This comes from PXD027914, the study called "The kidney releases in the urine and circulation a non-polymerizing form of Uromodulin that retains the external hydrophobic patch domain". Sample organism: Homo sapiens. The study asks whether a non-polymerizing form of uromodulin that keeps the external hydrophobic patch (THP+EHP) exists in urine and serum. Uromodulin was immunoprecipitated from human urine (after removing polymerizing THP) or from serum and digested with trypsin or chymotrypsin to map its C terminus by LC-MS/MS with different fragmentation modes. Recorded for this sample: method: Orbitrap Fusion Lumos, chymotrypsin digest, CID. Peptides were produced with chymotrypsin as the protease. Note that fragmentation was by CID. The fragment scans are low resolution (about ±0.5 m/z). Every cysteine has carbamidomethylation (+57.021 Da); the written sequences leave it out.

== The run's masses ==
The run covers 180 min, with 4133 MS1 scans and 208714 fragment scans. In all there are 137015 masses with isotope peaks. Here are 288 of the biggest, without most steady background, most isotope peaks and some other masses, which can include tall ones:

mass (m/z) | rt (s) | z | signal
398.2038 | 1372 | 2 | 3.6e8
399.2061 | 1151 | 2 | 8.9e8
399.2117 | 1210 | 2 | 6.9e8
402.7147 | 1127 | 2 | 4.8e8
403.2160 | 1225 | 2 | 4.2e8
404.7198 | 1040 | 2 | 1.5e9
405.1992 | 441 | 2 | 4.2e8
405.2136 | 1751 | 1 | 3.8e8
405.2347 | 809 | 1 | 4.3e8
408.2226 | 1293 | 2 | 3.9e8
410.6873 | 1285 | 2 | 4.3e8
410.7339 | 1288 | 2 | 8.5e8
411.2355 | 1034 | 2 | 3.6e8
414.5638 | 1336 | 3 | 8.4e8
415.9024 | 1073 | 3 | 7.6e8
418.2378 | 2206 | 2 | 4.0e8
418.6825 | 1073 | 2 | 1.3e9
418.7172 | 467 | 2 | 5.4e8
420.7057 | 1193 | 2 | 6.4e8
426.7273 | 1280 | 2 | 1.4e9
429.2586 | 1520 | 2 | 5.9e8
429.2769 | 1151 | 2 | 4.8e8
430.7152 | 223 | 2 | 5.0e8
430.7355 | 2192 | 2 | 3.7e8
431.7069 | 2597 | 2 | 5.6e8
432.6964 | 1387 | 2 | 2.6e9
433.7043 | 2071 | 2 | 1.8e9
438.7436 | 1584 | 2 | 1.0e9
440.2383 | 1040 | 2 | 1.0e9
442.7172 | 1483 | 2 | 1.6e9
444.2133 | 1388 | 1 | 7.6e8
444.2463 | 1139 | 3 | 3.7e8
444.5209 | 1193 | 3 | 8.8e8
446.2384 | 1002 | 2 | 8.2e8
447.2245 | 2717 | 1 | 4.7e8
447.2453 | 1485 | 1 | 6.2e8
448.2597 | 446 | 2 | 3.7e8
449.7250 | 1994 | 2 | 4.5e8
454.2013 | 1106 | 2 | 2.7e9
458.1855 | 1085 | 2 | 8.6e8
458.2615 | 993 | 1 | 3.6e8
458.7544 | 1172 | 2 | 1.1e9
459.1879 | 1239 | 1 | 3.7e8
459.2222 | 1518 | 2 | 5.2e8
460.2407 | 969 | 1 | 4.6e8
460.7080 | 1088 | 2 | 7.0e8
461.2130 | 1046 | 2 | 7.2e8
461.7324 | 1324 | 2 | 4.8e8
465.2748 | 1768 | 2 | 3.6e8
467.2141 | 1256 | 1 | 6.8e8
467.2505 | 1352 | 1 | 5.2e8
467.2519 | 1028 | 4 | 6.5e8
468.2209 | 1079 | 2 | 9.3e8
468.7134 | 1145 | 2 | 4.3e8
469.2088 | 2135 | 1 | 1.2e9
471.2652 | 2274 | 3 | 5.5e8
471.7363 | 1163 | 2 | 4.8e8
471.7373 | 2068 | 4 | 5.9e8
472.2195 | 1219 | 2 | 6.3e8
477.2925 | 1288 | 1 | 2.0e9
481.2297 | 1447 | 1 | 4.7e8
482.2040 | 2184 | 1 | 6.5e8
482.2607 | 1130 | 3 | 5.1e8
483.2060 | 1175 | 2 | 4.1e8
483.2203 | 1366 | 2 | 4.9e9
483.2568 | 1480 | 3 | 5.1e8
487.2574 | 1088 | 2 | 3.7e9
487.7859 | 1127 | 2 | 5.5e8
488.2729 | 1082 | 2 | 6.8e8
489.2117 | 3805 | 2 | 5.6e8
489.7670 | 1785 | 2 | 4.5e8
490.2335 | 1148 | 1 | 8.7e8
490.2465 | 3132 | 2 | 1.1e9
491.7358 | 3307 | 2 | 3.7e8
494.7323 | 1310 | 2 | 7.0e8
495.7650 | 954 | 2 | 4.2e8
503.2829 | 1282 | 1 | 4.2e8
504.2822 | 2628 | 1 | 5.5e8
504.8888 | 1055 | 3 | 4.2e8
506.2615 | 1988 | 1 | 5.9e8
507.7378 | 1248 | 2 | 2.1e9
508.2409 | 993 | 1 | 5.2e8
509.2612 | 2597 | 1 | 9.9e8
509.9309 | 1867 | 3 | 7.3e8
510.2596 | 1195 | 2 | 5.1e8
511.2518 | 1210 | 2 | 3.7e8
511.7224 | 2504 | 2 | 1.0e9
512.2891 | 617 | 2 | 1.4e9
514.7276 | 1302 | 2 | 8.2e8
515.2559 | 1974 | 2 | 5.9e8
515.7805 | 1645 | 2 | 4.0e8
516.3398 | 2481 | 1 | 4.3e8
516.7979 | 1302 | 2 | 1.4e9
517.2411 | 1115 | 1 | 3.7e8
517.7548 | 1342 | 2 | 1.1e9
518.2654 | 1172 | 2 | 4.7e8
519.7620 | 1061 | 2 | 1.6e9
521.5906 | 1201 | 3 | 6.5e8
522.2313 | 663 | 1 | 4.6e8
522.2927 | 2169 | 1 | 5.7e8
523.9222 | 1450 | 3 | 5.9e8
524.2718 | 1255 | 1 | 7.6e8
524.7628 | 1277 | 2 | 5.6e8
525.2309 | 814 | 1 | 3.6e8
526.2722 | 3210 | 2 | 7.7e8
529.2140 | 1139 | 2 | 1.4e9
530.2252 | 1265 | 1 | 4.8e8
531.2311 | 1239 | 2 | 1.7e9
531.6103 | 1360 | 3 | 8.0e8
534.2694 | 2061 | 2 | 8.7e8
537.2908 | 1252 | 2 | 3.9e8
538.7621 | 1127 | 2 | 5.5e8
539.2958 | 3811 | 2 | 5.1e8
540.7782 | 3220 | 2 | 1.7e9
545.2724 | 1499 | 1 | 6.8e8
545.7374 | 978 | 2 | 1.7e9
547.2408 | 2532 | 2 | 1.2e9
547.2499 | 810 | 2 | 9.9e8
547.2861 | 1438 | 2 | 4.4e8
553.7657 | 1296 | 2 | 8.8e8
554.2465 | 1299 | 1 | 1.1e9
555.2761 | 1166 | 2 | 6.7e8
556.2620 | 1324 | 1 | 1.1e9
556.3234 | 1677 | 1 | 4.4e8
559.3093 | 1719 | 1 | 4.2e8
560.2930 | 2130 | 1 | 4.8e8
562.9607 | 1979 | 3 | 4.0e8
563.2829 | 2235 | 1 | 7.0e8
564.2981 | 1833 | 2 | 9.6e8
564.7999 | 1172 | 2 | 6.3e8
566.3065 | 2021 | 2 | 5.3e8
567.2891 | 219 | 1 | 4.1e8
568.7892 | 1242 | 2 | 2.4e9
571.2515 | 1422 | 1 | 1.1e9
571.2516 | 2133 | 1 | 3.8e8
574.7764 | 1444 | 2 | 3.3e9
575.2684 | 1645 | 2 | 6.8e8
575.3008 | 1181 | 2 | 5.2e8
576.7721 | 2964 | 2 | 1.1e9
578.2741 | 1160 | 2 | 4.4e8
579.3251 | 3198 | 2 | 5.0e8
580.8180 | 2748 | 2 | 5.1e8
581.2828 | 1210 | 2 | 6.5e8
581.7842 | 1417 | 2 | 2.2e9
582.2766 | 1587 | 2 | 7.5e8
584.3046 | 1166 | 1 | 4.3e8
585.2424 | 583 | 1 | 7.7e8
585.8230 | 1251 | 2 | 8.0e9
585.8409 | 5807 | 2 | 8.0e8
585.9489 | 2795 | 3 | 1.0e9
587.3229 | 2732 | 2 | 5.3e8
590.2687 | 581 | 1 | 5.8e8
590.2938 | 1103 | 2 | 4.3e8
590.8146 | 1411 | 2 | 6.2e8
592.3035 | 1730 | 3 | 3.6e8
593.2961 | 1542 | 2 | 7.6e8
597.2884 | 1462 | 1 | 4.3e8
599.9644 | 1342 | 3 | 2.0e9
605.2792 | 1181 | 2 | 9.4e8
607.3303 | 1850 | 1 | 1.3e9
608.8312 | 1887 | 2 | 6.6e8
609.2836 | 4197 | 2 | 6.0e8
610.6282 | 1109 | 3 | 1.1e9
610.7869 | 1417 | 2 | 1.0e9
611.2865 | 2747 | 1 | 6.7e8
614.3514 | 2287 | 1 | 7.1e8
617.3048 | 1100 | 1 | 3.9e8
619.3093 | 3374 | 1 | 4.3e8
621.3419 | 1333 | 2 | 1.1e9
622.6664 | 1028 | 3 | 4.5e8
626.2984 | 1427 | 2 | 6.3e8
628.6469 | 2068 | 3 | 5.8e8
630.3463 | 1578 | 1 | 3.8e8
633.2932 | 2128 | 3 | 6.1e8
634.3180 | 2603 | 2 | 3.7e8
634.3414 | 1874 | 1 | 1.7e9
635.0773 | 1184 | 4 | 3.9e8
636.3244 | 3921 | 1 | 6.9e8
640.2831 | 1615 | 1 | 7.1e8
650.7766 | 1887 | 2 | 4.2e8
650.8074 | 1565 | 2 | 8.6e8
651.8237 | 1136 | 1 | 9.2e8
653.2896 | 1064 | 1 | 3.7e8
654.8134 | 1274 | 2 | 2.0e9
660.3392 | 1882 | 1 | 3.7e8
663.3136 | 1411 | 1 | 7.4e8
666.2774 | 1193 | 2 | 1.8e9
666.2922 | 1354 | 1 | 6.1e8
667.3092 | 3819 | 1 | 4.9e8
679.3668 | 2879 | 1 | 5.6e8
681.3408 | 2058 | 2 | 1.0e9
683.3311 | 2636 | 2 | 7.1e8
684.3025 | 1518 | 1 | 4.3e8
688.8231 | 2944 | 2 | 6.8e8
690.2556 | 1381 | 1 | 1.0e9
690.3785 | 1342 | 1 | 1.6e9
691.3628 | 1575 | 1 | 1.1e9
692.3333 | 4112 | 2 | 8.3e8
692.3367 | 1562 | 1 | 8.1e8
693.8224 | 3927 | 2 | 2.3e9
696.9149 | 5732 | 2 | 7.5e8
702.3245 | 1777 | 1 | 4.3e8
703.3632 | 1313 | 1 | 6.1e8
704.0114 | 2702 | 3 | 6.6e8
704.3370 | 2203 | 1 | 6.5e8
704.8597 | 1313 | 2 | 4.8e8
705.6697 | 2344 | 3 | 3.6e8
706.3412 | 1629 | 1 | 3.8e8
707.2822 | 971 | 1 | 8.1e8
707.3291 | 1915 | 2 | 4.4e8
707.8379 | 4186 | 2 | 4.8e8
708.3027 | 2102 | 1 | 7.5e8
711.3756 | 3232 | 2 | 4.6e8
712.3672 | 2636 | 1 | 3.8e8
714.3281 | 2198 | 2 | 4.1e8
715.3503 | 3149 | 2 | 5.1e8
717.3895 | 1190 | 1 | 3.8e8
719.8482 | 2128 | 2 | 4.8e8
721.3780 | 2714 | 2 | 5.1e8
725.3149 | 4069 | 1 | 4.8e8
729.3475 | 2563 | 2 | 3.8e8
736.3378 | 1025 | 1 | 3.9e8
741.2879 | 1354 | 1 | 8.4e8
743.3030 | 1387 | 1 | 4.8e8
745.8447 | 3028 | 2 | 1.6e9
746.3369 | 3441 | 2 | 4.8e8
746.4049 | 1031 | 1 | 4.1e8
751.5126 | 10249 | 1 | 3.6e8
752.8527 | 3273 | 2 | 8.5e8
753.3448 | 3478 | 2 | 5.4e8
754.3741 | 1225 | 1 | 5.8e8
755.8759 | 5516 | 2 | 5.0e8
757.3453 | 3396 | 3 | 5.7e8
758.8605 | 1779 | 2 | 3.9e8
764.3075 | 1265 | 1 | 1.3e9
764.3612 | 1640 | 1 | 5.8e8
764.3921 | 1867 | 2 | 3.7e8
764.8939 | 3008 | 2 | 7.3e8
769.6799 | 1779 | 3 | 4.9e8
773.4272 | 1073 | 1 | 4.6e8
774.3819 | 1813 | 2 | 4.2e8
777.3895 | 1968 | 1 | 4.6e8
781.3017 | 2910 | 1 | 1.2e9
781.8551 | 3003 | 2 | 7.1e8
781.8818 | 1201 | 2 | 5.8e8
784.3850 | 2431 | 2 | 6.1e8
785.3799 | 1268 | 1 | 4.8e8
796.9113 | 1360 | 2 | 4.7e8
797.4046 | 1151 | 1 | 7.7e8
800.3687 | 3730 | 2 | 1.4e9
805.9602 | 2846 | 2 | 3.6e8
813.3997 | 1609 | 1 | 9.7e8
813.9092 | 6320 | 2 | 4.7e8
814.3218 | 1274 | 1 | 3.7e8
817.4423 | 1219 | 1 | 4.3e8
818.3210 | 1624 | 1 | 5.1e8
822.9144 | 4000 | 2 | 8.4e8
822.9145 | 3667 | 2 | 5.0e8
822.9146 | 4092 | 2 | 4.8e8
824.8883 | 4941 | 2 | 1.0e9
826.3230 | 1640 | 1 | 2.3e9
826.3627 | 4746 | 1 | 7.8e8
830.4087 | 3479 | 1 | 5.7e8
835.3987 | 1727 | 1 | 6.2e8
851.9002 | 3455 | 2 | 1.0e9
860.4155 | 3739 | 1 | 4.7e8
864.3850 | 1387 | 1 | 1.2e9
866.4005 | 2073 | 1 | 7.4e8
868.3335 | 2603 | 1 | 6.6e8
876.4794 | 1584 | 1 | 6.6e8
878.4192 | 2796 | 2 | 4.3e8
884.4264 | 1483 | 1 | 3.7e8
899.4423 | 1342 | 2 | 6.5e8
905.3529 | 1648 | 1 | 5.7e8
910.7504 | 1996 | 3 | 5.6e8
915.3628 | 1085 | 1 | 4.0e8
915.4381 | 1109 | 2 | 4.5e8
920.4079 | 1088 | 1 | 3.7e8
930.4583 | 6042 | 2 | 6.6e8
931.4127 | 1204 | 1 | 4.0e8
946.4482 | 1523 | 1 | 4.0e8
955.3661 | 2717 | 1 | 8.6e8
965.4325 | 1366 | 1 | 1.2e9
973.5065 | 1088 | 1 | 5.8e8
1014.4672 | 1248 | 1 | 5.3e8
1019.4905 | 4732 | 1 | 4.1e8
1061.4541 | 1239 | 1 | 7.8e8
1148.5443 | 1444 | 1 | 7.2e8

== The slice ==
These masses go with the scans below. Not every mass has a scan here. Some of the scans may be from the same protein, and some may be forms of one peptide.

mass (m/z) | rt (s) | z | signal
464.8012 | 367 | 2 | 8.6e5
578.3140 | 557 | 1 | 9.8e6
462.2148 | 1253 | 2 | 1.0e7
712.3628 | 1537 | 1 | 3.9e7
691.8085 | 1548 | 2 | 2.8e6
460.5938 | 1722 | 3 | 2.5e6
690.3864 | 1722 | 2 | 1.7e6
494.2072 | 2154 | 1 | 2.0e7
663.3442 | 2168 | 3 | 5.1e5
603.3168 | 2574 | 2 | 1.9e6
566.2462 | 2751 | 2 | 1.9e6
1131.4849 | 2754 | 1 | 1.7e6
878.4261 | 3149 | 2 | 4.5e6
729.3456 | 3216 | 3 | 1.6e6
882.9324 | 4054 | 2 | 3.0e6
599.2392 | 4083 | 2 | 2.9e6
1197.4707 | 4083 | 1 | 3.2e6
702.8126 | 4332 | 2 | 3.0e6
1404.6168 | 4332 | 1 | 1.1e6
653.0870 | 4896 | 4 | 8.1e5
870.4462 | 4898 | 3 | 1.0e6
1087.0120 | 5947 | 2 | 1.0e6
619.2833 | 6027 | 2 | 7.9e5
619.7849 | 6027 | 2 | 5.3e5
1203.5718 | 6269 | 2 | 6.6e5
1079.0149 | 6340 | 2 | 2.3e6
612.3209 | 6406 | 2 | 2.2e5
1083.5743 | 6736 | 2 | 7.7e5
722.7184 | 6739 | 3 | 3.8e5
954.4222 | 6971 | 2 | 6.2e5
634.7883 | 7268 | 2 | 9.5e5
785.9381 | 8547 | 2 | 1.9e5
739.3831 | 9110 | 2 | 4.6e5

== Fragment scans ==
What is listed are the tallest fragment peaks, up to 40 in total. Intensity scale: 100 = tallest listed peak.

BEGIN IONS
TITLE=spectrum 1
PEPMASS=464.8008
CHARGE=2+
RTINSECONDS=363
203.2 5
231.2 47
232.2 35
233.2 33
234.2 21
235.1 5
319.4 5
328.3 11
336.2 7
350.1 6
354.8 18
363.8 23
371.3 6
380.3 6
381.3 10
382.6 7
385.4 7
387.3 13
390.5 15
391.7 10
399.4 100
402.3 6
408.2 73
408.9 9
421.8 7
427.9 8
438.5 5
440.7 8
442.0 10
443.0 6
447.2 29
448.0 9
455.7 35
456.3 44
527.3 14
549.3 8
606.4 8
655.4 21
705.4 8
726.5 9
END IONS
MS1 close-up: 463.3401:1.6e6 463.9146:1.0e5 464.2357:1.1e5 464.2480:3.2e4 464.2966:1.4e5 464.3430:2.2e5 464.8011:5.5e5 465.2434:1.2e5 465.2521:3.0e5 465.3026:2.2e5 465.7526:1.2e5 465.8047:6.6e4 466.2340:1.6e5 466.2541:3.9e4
Peptide: LKERKAAI
Reliability: long shot
Lower-ranked matches: LERKKAIA, long shot; LREKKAAL, long shot
Identified fragments, assuming the first:
399.4: b7^2+ or y7-H2O^2+
408.2: y7^2+
455.7: parent-H2O^2+
363.8: b6^2+
655.4: b5
527.3: b4
328.3: b5^2+
726.5: b6
385.4: y4-NH3
371.3: b3
402.3: y4
203.2: y2

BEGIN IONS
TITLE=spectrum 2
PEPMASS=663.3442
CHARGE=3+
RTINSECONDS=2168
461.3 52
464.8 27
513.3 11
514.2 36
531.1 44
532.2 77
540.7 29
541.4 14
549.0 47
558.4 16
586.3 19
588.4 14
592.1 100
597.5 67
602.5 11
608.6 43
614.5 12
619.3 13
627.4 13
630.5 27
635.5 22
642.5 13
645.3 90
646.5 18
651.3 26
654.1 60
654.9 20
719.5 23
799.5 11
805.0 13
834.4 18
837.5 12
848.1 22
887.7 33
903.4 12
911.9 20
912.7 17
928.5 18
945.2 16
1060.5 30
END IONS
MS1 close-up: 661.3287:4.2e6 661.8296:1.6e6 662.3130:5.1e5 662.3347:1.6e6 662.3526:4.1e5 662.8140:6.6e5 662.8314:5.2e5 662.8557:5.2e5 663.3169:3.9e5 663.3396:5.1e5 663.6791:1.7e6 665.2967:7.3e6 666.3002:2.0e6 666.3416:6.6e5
Peptide: VDTAQRKEPEDGRLVQF
Reliability: near certain
Source protein: Bleomycin hydrolase (BLMH, Q13867)
Identified fragments:
592.1: y15^3+
531.1: y9^2+
608.6: b16^3+
887.7: y15^2+
1060.5: y9
464.8: b8^2+
630.5: y16^3+
719.5: y6
848.1: b15^2+
635.5: b11^2+
911.9: b16^2+
834.4: y7
928.5: b8
558.4: y14^3+
945.2: y16^2+
513.3: b9^2+
799.5: b7

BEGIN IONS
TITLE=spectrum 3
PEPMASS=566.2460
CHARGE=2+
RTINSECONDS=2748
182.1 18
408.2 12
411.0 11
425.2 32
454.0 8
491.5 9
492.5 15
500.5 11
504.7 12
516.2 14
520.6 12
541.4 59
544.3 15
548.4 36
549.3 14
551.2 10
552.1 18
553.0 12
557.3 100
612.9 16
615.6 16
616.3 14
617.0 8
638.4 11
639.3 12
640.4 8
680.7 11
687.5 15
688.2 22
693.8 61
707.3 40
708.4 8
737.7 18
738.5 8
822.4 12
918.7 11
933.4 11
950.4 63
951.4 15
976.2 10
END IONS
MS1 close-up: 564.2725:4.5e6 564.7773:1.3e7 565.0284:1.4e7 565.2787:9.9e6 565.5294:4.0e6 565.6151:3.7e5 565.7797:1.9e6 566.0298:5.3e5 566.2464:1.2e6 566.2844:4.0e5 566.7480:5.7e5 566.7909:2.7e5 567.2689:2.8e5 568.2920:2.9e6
Peptide: VVETDYDQY
Reliability: near certain
Source protein: Prostaglandin-H2 D-isomerase (PTGDS, P41222)
Identified fragments:
557.3: parent-H2O^2+
950.4: b8
707.3: b6
425.2: y3
182.1: y1
544.3: b5
951.4: b8 isotope
408.2: y3-NH3
822.4: b7
933.4: y7
708.4: b6 isotope

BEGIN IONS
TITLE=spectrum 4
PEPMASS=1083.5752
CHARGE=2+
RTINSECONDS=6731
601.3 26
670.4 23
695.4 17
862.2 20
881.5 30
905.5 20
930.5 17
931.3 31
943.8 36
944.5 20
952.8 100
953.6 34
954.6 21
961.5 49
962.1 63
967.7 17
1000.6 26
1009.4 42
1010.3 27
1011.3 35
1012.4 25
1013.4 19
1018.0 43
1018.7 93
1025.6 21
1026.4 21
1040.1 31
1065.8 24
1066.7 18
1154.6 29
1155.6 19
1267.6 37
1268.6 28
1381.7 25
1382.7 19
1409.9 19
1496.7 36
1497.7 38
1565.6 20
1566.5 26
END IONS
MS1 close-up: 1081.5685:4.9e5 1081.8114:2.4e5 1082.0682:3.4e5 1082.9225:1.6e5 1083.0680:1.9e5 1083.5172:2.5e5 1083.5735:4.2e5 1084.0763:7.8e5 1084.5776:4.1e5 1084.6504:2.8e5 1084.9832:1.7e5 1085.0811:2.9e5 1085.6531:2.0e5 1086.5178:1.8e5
Peptide: AAERGPITSAAELNDPQSILL
Reliability: very likely
Source protein: Endoglin (ENG, P17813)
Identified fragments:
961.5: b19^2+
1018.0: b20^2+
1497.7: b15 isotope
1267.6: b13
1496.7: b15
881.5: y8-H2O
1154.6: b12
1268.6: b13 isotope
1381.7: b14
670.4: y6
1025.6: b11
1382.7: b14 isotope
1155.6: b12 isotope
695.4: b7

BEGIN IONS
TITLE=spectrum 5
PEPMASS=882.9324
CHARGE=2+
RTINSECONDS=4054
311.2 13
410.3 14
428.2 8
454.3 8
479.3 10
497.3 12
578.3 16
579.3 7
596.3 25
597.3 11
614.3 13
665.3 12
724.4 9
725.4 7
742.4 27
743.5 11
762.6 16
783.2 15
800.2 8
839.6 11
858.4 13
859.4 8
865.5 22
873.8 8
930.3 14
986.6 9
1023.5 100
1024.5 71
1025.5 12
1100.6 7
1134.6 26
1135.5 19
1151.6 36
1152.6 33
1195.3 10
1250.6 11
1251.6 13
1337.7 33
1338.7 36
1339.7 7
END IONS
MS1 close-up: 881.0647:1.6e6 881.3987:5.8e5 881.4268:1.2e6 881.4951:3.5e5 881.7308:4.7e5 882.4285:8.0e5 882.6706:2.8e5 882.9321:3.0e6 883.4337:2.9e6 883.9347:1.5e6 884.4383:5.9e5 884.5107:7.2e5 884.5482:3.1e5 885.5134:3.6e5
Peptide: EAQVSVQPNFQQDKF
Reliability: near certain
Source protein: Prostaglandin-H2 D-isomerase (PTGDS, P41222)
Identified fragments:
1023.5: y8
1024.5: y8 isotope
1151.6: y9
1338.7: b12-H2O
1152.6: y9 isotope
1337.7: y11
742.4: b7
1134.6: y9-NH3
596.3: b6-H2O
1135.5: y9-NH3 isotope
783.2: y13^2+
410.3: b4-H2O
614.3: b6
311.2: b3-H2O
497.3: b5-H2O
665.3: y5
1250.6: y10
743.5: b7 isotope
724.4: b7-H2O
428.2: b4
873.8: parent-H2O^2+
1100.6: b10

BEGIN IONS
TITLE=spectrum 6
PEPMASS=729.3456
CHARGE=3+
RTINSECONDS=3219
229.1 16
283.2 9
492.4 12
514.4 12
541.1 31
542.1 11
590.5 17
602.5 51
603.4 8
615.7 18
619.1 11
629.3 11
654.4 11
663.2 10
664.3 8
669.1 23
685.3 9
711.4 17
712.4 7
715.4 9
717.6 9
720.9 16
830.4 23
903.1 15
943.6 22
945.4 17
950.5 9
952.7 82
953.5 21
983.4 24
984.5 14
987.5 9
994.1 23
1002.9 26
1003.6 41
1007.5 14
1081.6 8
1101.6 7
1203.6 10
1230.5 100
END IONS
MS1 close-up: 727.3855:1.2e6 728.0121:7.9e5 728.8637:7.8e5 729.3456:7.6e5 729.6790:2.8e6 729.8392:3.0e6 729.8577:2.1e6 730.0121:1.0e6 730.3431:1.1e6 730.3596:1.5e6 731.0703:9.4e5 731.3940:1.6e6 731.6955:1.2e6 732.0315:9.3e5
Peptide: ETVHCDLQPVGPERGEVTY
Reliability: very likely
Source protein: Endoglin (ENG, P17813)
Identified fragments:
952.7: b17^2+
602.5: y11^2+
541.1: b9^2+
1002.9: b18^2+
983.4: b8
994.1: b18-H2O^2+
669.1: b18^3+
943.6: b17-H2O^2+
590.5: b10^2+
903.1: b16^2+
984.5: b8 isotope
1007.5: y9
492.4: b8^2+
619.1: b11^2+
1203.6: y11
283.2: y2
950.5: y8

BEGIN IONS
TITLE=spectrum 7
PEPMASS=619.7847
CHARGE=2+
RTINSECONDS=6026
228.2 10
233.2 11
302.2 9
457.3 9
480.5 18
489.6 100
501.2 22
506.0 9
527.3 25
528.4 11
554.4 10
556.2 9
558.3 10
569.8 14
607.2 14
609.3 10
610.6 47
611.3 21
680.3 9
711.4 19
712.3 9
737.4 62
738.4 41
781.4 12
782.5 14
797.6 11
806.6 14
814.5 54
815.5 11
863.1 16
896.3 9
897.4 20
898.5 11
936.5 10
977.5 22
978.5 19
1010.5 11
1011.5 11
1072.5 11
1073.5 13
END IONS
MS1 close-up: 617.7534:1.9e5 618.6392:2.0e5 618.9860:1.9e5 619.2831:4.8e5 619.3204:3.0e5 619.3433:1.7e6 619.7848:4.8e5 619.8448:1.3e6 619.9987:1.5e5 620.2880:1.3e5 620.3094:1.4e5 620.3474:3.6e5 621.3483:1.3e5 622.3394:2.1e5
Peptide: DILDTAGQEEF at M+1
Reliability: near certain
Source protein: Ras-related protein R-Ras2 (RRAS2, P62070) (or a close relative)
Identified fragments:
814.5: b8
610.6: parent-H2O^2+
781.4: y7
1072.5: b10
815.5: b8 isotope
558.3: b5
609.3: y5
896.3: y8
680.3: y6
457.3: b4

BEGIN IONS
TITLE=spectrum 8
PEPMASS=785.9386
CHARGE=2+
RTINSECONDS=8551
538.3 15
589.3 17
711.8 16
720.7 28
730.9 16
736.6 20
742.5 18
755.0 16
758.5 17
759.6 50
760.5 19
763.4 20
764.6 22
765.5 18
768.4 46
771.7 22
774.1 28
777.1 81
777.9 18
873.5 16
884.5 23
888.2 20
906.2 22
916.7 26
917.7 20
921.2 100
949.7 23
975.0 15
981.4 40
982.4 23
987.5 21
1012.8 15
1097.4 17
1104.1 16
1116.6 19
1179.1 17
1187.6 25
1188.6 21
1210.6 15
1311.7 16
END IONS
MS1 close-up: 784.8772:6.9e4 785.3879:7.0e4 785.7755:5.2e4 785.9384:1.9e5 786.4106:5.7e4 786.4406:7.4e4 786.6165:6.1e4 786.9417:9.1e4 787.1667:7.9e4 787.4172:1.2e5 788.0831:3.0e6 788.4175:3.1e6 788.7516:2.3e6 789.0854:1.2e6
Peptide: VGNIAEDLGLDITKL
Reliability: near certain
Source protein: Protocadherin-10 (PCDH10, Q9P2E7)
Identified fragments:
777.1: parent-H2O^2+
759.6: y7
1187.6: y11
1188.6: y11 isotope
987.5: y9
736.6: y14^2+
760.5: y7 isotope
1116.6: y10
742.5: y7-NH3
1097.4: b11
589.3: y5
1311.7: b13
1210.6: b12

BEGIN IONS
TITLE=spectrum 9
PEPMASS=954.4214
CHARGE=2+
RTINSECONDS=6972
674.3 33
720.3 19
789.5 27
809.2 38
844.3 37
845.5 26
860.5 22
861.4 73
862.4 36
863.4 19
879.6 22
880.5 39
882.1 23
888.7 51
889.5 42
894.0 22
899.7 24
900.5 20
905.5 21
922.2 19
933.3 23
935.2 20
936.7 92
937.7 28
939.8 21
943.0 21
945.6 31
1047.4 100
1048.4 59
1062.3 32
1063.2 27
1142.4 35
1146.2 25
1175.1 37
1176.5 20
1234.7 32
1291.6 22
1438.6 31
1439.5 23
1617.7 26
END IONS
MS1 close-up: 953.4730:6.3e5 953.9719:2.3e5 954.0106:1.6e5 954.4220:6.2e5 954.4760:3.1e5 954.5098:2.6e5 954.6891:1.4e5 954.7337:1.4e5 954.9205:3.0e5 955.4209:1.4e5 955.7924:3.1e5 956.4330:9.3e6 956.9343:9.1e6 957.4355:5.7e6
Peptide: NILEFDEPTENDAQCL
Reliability: very likely
Source protein: Coagulation factor V (F5, P12259)
Identified fragments:
1047.4: y9
861.4: b7
1048.4: y9 isotope
844.3: b7-NH3
862.4: b7 isotope
945.6: parent-H2O^2+
1438.6: y12
933.3: y8-NH3
1439.5: y12 isotope
1291.6: y11
1176.5: y10
720.3: y6

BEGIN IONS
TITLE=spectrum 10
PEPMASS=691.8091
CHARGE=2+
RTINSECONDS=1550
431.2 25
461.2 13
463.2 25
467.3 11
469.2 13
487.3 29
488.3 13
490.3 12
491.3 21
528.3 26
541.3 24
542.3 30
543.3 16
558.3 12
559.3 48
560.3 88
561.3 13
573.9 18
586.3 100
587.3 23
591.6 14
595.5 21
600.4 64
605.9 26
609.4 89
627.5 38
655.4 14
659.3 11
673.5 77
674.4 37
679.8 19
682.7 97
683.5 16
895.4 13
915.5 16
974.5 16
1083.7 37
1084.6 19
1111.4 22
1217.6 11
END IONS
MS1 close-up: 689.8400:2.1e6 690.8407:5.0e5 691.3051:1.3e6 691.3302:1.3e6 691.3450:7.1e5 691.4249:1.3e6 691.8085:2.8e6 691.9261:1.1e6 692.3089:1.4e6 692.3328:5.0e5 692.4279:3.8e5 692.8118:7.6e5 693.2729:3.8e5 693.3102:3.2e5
Peptide: TAVSEKDDQDGAF
Reliability: near certain
Source protein: Bleomycin hydrolase (BLMH, Q13867)
Identified fragments:
682.7: parent-H2O^2+
609.4: b12^2+
605.9: y11^2+
1111.4: y10
573.9: b11^2+
974.5: b9
895.4: y8
1217.6: b12

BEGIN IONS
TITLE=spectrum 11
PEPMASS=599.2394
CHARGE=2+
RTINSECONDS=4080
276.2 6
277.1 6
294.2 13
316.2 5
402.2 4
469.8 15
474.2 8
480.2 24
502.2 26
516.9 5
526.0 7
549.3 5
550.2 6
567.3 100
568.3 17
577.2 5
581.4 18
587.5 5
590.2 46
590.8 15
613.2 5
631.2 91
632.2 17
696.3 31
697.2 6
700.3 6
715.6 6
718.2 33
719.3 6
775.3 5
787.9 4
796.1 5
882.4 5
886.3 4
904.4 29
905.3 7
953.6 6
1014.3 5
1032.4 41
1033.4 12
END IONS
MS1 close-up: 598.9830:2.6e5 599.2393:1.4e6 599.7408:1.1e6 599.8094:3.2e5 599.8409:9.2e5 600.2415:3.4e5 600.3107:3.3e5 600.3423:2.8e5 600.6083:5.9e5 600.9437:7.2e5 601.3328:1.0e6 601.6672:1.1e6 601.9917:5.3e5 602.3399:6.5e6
Peptide: AEDWESGEQF
Reliability: near certain
Identified fragments:
567.3: y5
631.2: b5
590.2: parent-H2O^2+
1032.4: b9
718.2: b6
696.3: y6
904.4: b8
502.2: b4
480.2: y4
632.2: b5 isotope
568.3: y5 isotope
294.2: y2
1033.4: b9 isotope
474.2: a4
905.3: b8 isotope
276.2: y2-H2O
697.2: y6 isotope
700.3: b6-H2O
719.3: b6 isotope
550.2: y5-NH3
882.4: y7
549.3: y5-H2O
775.3: b7
613.2: b5-H2O
316.2: b3
1014.3: b9-H2O
886.3: b8-H2O

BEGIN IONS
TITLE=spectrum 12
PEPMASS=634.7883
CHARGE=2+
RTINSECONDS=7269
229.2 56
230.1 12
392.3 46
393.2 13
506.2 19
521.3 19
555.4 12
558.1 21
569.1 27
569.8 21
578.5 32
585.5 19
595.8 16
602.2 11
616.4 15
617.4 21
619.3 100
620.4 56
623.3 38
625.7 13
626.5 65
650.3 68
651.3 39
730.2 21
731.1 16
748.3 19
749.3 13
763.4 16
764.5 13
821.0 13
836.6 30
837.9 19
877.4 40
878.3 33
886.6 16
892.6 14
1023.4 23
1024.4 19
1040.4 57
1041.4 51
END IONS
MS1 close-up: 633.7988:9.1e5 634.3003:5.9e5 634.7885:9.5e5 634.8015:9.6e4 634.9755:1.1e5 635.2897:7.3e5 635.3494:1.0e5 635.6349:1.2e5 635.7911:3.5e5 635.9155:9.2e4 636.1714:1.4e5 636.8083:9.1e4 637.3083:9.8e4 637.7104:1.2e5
Peptide: DNFEIEEYPL
Reliability: near certain
Source protein: Polypeptide N-acetylgalactosaminyltransferase 18 (GALNT18, Q6P9A2)
Identified fragments:
619.3: b5
650.3: y5
1040.4: b8
229.2: y2
392.3: y3
877.4: b7
1023.4: b8-NH3
730.2: b6-H2O
521.3: y4
506.2: b4
1024.4: b8-NH3 isotope
748.3: b6
763.4: y6
892.6: y7
393.2: y3 isotope
625.7: parent-H2O^2+
230.1: b2
602.2: b5-NH3

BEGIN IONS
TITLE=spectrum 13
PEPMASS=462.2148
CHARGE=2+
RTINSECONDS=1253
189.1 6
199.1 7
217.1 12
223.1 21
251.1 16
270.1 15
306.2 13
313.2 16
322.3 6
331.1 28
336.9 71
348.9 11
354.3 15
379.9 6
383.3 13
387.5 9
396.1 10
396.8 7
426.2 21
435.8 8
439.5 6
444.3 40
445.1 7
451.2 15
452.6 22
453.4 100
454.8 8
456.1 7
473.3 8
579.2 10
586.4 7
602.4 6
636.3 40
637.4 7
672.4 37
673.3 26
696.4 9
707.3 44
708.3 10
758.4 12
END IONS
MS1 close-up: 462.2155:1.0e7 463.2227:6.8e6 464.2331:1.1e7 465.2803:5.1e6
Peptide: DTAGQERF
Reliability: near certain
Source protein: Ras-related protein Rab-1A (RAB1A, P62820) (or a close relative)
Identified fragments:
453.4: parent-H2O^2+
707.3: y6
636.3: y5
451.2: y3
354.3: y6^2+
270.1: b3-H2O
758.4: b7
217.1: b2
708.3: y6 isotope
579.2: y4
473.3: b5
199.1: b2-H2O
456.1: b5-NH3
637.4: y5 isotope
189.1: a2
602.4: b6
322.3: y2

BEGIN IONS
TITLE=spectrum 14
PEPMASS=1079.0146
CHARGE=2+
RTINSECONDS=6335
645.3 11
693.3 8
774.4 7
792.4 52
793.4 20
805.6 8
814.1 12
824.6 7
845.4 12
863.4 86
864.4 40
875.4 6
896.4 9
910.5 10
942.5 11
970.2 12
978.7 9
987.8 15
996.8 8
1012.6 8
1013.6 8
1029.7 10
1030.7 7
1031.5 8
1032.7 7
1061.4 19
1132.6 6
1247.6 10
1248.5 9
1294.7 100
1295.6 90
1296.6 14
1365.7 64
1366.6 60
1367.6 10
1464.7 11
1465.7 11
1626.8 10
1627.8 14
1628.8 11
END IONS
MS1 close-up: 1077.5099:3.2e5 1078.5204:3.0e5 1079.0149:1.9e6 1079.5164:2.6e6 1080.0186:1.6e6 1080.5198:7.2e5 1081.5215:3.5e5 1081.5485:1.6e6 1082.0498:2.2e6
Peptide: SMCKSVVAPATDGGLN(deam)LTSTF
Reliability: likely
Source protein: Prostaglandin-H2 D-isomerase (PTGDS, P41222), if the peptide is right
Identified fragments:
1294.7: y13
1295.6: y13 isotope
863.4: b8
1365.7: y14
1366.6: y14 isotope
792.4: b7
864.4: b8 isotope
793.4: b7 isotope
970.2: y19^2+
845.4: b8-H2O
1464.7: y15
1465.7: y15 isotope
942.5: b9-H2O
910.5: y9
1247.6: b12
1248.5: b12 isotope
1031.5: b10
693.3: b6
774.4: b7-H2O
1132.6: b11

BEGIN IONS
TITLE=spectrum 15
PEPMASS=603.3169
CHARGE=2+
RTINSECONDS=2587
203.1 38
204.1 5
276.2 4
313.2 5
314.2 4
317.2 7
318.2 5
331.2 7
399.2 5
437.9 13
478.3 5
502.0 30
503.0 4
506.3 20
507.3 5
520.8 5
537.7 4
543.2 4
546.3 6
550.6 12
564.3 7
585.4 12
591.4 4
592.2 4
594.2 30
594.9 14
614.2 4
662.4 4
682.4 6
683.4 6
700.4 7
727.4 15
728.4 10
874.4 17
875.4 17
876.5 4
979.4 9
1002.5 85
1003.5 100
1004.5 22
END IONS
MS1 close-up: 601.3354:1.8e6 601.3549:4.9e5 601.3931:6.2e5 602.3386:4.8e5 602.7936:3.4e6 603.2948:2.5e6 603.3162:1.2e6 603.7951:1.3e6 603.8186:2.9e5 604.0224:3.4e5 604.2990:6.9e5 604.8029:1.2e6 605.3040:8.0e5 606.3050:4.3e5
Peptide: LERGNSAFKSP
Reliability: very likely
Identified fragments:
1003.5: b9
203.1: y2
594.2: parent-H2O^2+
1004.5: b9 isotope
875.4: b8
728.4: b7
331.2: y3
700.4: a7
313.2: y3-H2O
478.3: y4
399.2: b3
876.5: b8 isotope

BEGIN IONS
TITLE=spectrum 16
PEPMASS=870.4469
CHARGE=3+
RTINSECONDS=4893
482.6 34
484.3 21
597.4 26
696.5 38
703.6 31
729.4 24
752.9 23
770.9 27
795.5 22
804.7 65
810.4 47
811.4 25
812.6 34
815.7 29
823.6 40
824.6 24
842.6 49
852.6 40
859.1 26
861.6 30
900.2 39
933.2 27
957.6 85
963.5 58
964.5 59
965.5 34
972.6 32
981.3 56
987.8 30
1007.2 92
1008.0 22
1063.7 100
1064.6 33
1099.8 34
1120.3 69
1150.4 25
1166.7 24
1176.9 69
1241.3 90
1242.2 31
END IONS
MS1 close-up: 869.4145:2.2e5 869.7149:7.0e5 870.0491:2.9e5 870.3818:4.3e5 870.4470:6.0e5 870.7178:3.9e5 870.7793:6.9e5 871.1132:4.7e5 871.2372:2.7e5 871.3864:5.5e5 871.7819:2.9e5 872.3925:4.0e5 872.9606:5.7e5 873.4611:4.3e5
Peptide: KEIILVDDNSSNEELKEKLTEY
Reliability: near certain
Source protein: Polypeptide N-acetylgalactosaminyltransferase 18 (GALNT18, Q6P9A2)
Identified fragments:
1063.7: y18^2+
1007.2: y17^2+
1241.3: y21^2+
957.6: y16^2+
1176.9: y20^2+
1120.3: y19^2+
842.6: y14^2+
810.4: b21^3+
900.2: y15^2+
696.5: b6
1099.8: b19^2+
597.4: b5
1150.4: b20^2+
729.4: b13^2+
484.3: b4

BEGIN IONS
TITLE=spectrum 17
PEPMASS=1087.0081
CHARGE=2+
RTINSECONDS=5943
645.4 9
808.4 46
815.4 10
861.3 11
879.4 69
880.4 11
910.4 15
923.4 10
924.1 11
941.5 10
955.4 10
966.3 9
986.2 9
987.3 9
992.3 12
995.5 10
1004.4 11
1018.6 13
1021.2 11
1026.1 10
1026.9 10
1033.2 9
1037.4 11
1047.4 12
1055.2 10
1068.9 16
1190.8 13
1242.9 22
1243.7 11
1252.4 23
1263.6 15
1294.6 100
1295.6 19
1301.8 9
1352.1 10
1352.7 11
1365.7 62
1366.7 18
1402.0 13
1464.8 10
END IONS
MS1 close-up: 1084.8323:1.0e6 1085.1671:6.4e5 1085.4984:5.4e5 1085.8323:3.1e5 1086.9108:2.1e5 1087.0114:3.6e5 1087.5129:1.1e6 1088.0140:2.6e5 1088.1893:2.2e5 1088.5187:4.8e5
Peptide: SM(ox)CKSVVAPATDGGLN(deam)LTSTF
Reliability: likely
Source protein: Prostaglandin-H2 D-isomerase (PTGDS, P41222), if the peptide is right
Identified fragments:
1294.6: y13
879.4: b8
1365.7: y14
808.4: b7
1295.6: y13 isotope
1366.7: y14 isotope
910.4: y9
1263.6: b12
1047.4: b10
861.3: b8-H2O
880.4: b8 isotope
1464.8: y15

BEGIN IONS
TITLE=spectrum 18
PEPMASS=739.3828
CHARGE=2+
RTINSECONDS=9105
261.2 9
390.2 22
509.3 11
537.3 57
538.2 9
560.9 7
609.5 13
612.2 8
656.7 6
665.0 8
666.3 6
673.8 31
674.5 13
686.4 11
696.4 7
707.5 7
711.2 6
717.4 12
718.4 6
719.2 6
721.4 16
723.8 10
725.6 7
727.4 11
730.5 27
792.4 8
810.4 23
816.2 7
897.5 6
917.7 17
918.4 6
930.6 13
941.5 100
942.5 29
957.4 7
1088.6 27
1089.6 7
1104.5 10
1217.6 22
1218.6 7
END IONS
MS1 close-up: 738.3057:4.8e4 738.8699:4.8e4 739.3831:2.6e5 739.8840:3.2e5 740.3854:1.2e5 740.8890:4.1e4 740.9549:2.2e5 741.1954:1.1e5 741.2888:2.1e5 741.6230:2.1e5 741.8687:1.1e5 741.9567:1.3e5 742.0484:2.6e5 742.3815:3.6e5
Peptide: FLEFPTGPSQLEL
Reliability: near certain
Source protein: Endoglin (ENG, P17813)
Identified fragments:
941.5: y9
537.3: b4
942.5: y9 isotope
730.5: parent-H2O^2+
1088.6: y10
390.2: b3
1217.6: y11 or b11
717.4: b6-H2O
686.4: y6
509.3: a4
1104.5: b10
538.2: b4 isotope
261.2: y2 or b2
792.4: b7
1089.6: y10 isotope
707.5: a6
718.4: b6-H2O isotope

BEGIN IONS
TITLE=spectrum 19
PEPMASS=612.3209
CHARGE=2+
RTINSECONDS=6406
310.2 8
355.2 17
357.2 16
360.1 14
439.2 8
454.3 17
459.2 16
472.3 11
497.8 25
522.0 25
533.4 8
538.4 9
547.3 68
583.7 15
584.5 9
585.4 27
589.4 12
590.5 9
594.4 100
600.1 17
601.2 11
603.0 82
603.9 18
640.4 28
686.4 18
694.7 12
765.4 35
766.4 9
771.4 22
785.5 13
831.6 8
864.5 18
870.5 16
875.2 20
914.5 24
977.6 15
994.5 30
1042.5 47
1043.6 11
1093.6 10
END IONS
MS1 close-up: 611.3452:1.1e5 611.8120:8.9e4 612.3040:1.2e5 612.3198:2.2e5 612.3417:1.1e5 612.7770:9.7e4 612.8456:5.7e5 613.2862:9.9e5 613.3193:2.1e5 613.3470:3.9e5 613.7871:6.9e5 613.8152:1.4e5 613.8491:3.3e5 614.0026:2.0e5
Peptide: DMLVNIVEKY
Reliability: near certain
Source protein: Bleomycin hydrolase (BLMH, Q13867)
Identified fragments:
603.0: parent-H2O^2+
1042.5: b9
765.4: y6
522.0: b9^2+
914.5: b8
686.4: b6
864.5: y7
459.2: b4
977.6: y8
360.1: b3
785.5: b7
1043.6: b9 isotope
538.4: y4
766.4: y6 isotope
439.2: y3
310.2: y2

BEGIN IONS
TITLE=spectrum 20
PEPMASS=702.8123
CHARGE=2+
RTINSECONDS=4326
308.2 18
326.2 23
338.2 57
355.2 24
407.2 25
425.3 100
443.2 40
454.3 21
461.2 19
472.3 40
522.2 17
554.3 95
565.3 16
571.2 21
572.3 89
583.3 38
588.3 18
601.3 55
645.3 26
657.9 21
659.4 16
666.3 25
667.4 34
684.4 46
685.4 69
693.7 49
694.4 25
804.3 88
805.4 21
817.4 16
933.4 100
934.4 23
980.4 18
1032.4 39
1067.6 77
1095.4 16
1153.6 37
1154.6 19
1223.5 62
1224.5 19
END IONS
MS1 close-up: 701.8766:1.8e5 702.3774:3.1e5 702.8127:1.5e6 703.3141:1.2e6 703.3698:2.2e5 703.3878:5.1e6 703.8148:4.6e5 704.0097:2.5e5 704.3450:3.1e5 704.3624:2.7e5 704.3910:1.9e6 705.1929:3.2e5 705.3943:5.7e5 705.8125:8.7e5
Relative to scan 3, the neutral mass is about 273.13 Da heavier. Recurring here: scan 3's y3 and y7. Shifted by that mass: scan 3's b5 to 817.4 (b8 here), b6 to 980.4 (b9 here), b7 to 1095.4 (b10 here), b8 to 1223.5 (b11 here).
Peptide: SVSVVETDYDQY
Reliability: near certain
Source protein: Prostaglandin-H2 D-isomerase (PTGDS, P41222)
Identified fragments:
933.4: y7
425.3: y3
804.3: y6
1223.5: b11
601.3: b6
693.7: parent-H2O^2+
684.4: b7-H2O
472.3: b5
1032.4: y8
583.3: b6-H2O
407.2: y3-H2O
355.2: b4-H2O
934.4: y7 isotope
805.4: y6 isotope
571.2: y4-NH3
454.3: b5-H2O
1224.5: b11 isotope
588.3: y4
980.4: b9
817.4: b8
1095.4: b10

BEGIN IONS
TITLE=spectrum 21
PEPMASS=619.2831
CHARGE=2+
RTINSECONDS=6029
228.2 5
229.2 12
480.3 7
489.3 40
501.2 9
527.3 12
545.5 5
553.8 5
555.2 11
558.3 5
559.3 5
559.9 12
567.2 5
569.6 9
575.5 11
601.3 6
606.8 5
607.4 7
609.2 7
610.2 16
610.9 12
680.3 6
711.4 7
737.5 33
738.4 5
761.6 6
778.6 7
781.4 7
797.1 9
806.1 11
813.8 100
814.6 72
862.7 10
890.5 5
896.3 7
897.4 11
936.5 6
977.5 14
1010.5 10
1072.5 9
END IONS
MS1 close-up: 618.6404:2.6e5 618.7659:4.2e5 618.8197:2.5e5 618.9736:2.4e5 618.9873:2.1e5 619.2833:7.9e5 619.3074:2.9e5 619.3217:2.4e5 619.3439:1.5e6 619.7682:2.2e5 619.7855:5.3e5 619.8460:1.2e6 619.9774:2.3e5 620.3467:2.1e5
Peptide: DILDTAGQEEF
Reliability: near certain
Source protein: Ras-related protein R-Ras2 (RRAS2, P62070) (or a close relative)
Identified fragments:
814.6: b8
610.2: parent-H2O^2+
229.2: b2
1072.5: b10
781.4: y7
609.2: y5
896.3: y8
601.3: a6
680.3: y6
558.3: b5

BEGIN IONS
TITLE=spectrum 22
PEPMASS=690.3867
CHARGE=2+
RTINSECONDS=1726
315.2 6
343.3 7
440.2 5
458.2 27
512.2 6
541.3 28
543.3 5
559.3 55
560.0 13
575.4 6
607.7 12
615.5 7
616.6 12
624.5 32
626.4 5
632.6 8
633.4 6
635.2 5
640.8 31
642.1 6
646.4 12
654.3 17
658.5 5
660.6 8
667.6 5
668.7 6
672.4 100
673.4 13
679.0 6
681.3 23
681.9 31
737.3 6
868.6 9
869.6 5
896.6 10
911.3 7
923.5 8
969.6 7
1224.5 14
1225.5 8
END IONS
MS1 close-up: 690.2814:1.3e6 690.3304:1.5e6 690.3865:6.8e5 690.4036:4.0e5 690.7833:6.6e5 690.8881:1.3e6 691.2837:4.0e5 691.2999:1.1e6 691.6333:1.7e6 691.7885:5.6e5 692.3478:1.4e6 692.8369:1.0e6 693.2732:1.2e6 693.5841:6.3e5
Peptide: KIIERLDHLEN
Reliability: near certain
Source protein: Polypeptide N-acetylgalactosaminyltransferase 18 (GALNT18, Q6P9A2)
Identified fragments:
624.5: b10^2+
640.8: b5
681.3: parent-H2O^2+
896.6: y7
868.6: b7
512.2: y4
626.4: y10^2+
869.6: b7 isotope

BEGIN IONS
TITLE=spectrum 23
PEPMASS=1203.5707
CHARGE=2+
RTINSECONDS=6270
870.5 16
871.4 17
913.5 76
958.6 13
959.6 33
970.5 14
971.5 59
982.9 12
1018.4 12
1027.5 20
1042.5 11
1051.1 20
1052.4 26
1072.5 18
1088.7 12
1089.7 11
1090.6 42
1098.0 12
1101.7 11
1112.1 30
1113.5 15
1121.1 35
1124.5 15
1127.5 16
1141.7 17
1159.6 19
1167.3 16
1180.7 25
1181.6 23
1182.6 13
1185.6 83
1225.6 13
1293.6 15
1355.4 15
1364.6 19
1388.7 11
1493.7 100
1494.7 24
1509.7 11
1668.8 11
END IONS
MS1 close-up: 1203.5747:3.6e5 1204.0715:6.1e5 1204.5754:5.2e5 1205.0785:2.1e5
Peptide: IQEAPAKPEEAEAEPFTDSSLF
Reliability: very likely
Source protein: Polypeptide N-acetylgalactosaminyltransferase 18 (GALNT18, Q6P9A2)
Identified fragments:
1493.7: b14
913.5: y8
1121.1: b21^2+
1494.7: b14 isotope
1364.6: b13
1113.5: y10
1293.6: b12
1018.4: y19^2+
982.9: y18^2+
1042.5: y9
1668.8: y15

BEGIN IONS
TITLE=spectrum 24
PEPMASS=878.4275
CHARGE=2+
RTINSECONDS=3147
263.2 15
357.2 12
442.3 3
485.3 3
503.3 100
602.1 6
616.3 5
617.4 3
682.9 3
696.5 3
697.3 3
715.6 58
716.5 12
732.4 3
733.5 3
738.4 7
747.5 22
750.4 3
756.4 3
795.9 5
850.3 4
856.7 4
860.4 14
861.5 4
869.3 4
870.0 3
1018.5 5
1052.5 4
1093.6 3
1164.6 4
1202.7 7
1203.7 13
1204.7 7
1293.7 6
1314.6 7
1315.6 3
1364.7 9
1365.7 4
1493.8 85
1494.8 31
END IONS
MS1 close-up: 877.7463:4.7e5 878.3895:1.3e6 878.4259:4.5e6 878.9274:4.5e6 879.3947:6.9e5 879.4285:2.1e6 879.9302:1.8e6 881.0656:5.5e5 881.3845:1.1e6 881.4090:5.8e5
Against scan 23, this peptide measures about 650.29 Da lighter. The peaks in common include scan 23's b12, b13 and b14. Shifted by that mass, divided by the ion's charge: scan 23's b21^2+ to 795.9 (b15^2+ here), y8 to 263.2 (y2 here), y15 to 1018.5 (y9 here).
Peptide: IQEAPAKPEEAEAEPF
Reliability: near certain
Source protein: Polypeptide N-acetylgalactosaminyltransferase 18 (GALNT18, Q6P9A2)
Identified fragments:
1493.8: b14
1494.8: b14 isotope
747.5: b14^2+
263.2: y2
1364.7: b13
1314.6: y12
738.4: b7
1293.7: b12
795.9: b15^2+
1018.5: y9
1164.6: b11
1365.7: b13 isotope
682.9: b13^2+
442.3: b4
1093.6: b10
1315.6: y12 isotope

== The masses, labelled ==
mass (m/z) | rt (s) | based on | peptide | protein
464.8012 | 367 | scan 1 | LKERKAAI (only a guess) | -
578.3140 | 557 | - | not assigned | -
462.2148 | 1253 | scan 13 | DTAGQERF | RAB1A (or a close relative)
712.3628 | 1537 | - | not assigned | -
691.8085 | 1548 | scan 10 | TAVSEKDDQDGAF | BLMH
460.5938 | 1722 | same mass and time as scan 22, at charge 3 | KIIERLDHLEN | GALNT18
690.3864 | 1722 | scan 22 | KIIERLDHLEN | GALNT18
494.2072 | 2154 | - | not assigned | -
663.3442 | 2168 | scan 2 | VDTAQRKEPEDGRLVQF | BLMH
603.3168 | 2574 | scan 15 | LERGNSAFKSP | -
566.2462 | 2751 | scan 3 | VVETDYDQY | PTGDS
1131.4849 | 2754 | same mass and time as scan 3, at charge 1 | VVETDYDQY | PTGDS
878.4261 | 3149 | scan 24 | IQEAPAKPEEAEAEPF | GALNT18
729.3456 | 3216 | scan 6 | ETVHCDLQPVGPERGEVTY | ENG
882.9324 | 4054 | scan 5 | EAQVSVQPNFQQDKF | PTGDS
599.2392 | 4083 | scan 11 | AEDWESGEQF | -
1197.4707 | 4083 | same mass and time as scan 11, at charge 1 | AEDWESGEQF | -
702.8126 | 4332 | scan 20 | SVSVVETDYDQY | PTGDS
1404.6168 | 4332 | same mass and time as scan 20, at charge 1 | SVSVVETDYDQY | PTGDS
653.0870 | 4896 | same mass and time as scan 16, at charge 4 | KEIILVDDNSSNEELKEKLTEY | GALNT18
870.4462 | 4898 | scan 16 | KEIILVDDNSSNEELKEKLTEY | GALNT18
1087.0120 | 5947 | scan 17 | SM(ox)CKSVVAPATDGGLN(deam)LTSTF (uncertain) | PTGDS, if the peptide is right
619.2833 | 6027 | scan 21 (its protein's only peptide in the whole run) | DILDTAGQEEF | RRAS2 (or a close relative) (rests on one peptide)
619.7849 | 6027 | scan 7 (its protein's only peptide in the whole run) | DILDTAGQEEF at M+1 | RRAS2 (or a close relative) (rests on one peptide)
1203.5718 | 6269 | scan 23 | IQEAPAKPEEAEAEPFTDSSLF | GALNT18
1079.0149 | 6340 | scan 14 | SMCKSVVAPATDGGLN(deam)LTSTF (uncertain) | PTGDS, if the peptide is right
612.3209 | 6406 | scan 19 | DMLVNIVEKY | BLMH
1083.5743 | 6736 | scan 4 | AAERGPITSAAELNDPQSILL | ENG
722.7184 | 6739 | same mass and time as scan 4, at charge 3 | AAERGPITSAAELNDPQSILL | ENG
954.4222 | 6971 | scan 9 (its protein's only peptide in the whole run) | NILEFDEPTENDAQCL | F5 (rests on one peptide)
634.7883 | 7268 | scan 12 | DNFEIEEYPL | GALNT18
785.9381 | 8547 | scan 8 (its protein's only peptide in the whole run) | VGNIAEDLGLDITKL | PCDH10 (rests on one peptide)
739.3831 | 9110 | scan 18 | FLEFPTGPSQLEL | ENG

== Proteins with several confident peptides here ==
- Scans 2, 10 and 19: 3 peptides of Bleomycin hydrolase (BLMH, Q13867). These scans cover residues 119-135, 148-157 and 377-389 of its 455 residues.
- Scans 3, 5 and 20: 3 peptides of Prostaglandin-H2 D-isomerase (PTGDS, P41222). These scans cover residues 25-39 and 117-128 of its 190 residues. Scans 14 and 17 may belong here too.
- Scans 4, 6 and 18: 3 peptides of Endoglin (ENG, P17813). These scans cover residues 26-44, 68-80 and 150-170 of its 658 residues.
- Scans 12, 16, 22, 23 and 24: 5 peptides of Polypeptide N-acetylgalactosaminyltransferase 18 (GALNT18, Q6P9A2). These scans cover residues 61-71, 77-98, 187-208 and 286-295 of its 607 residues.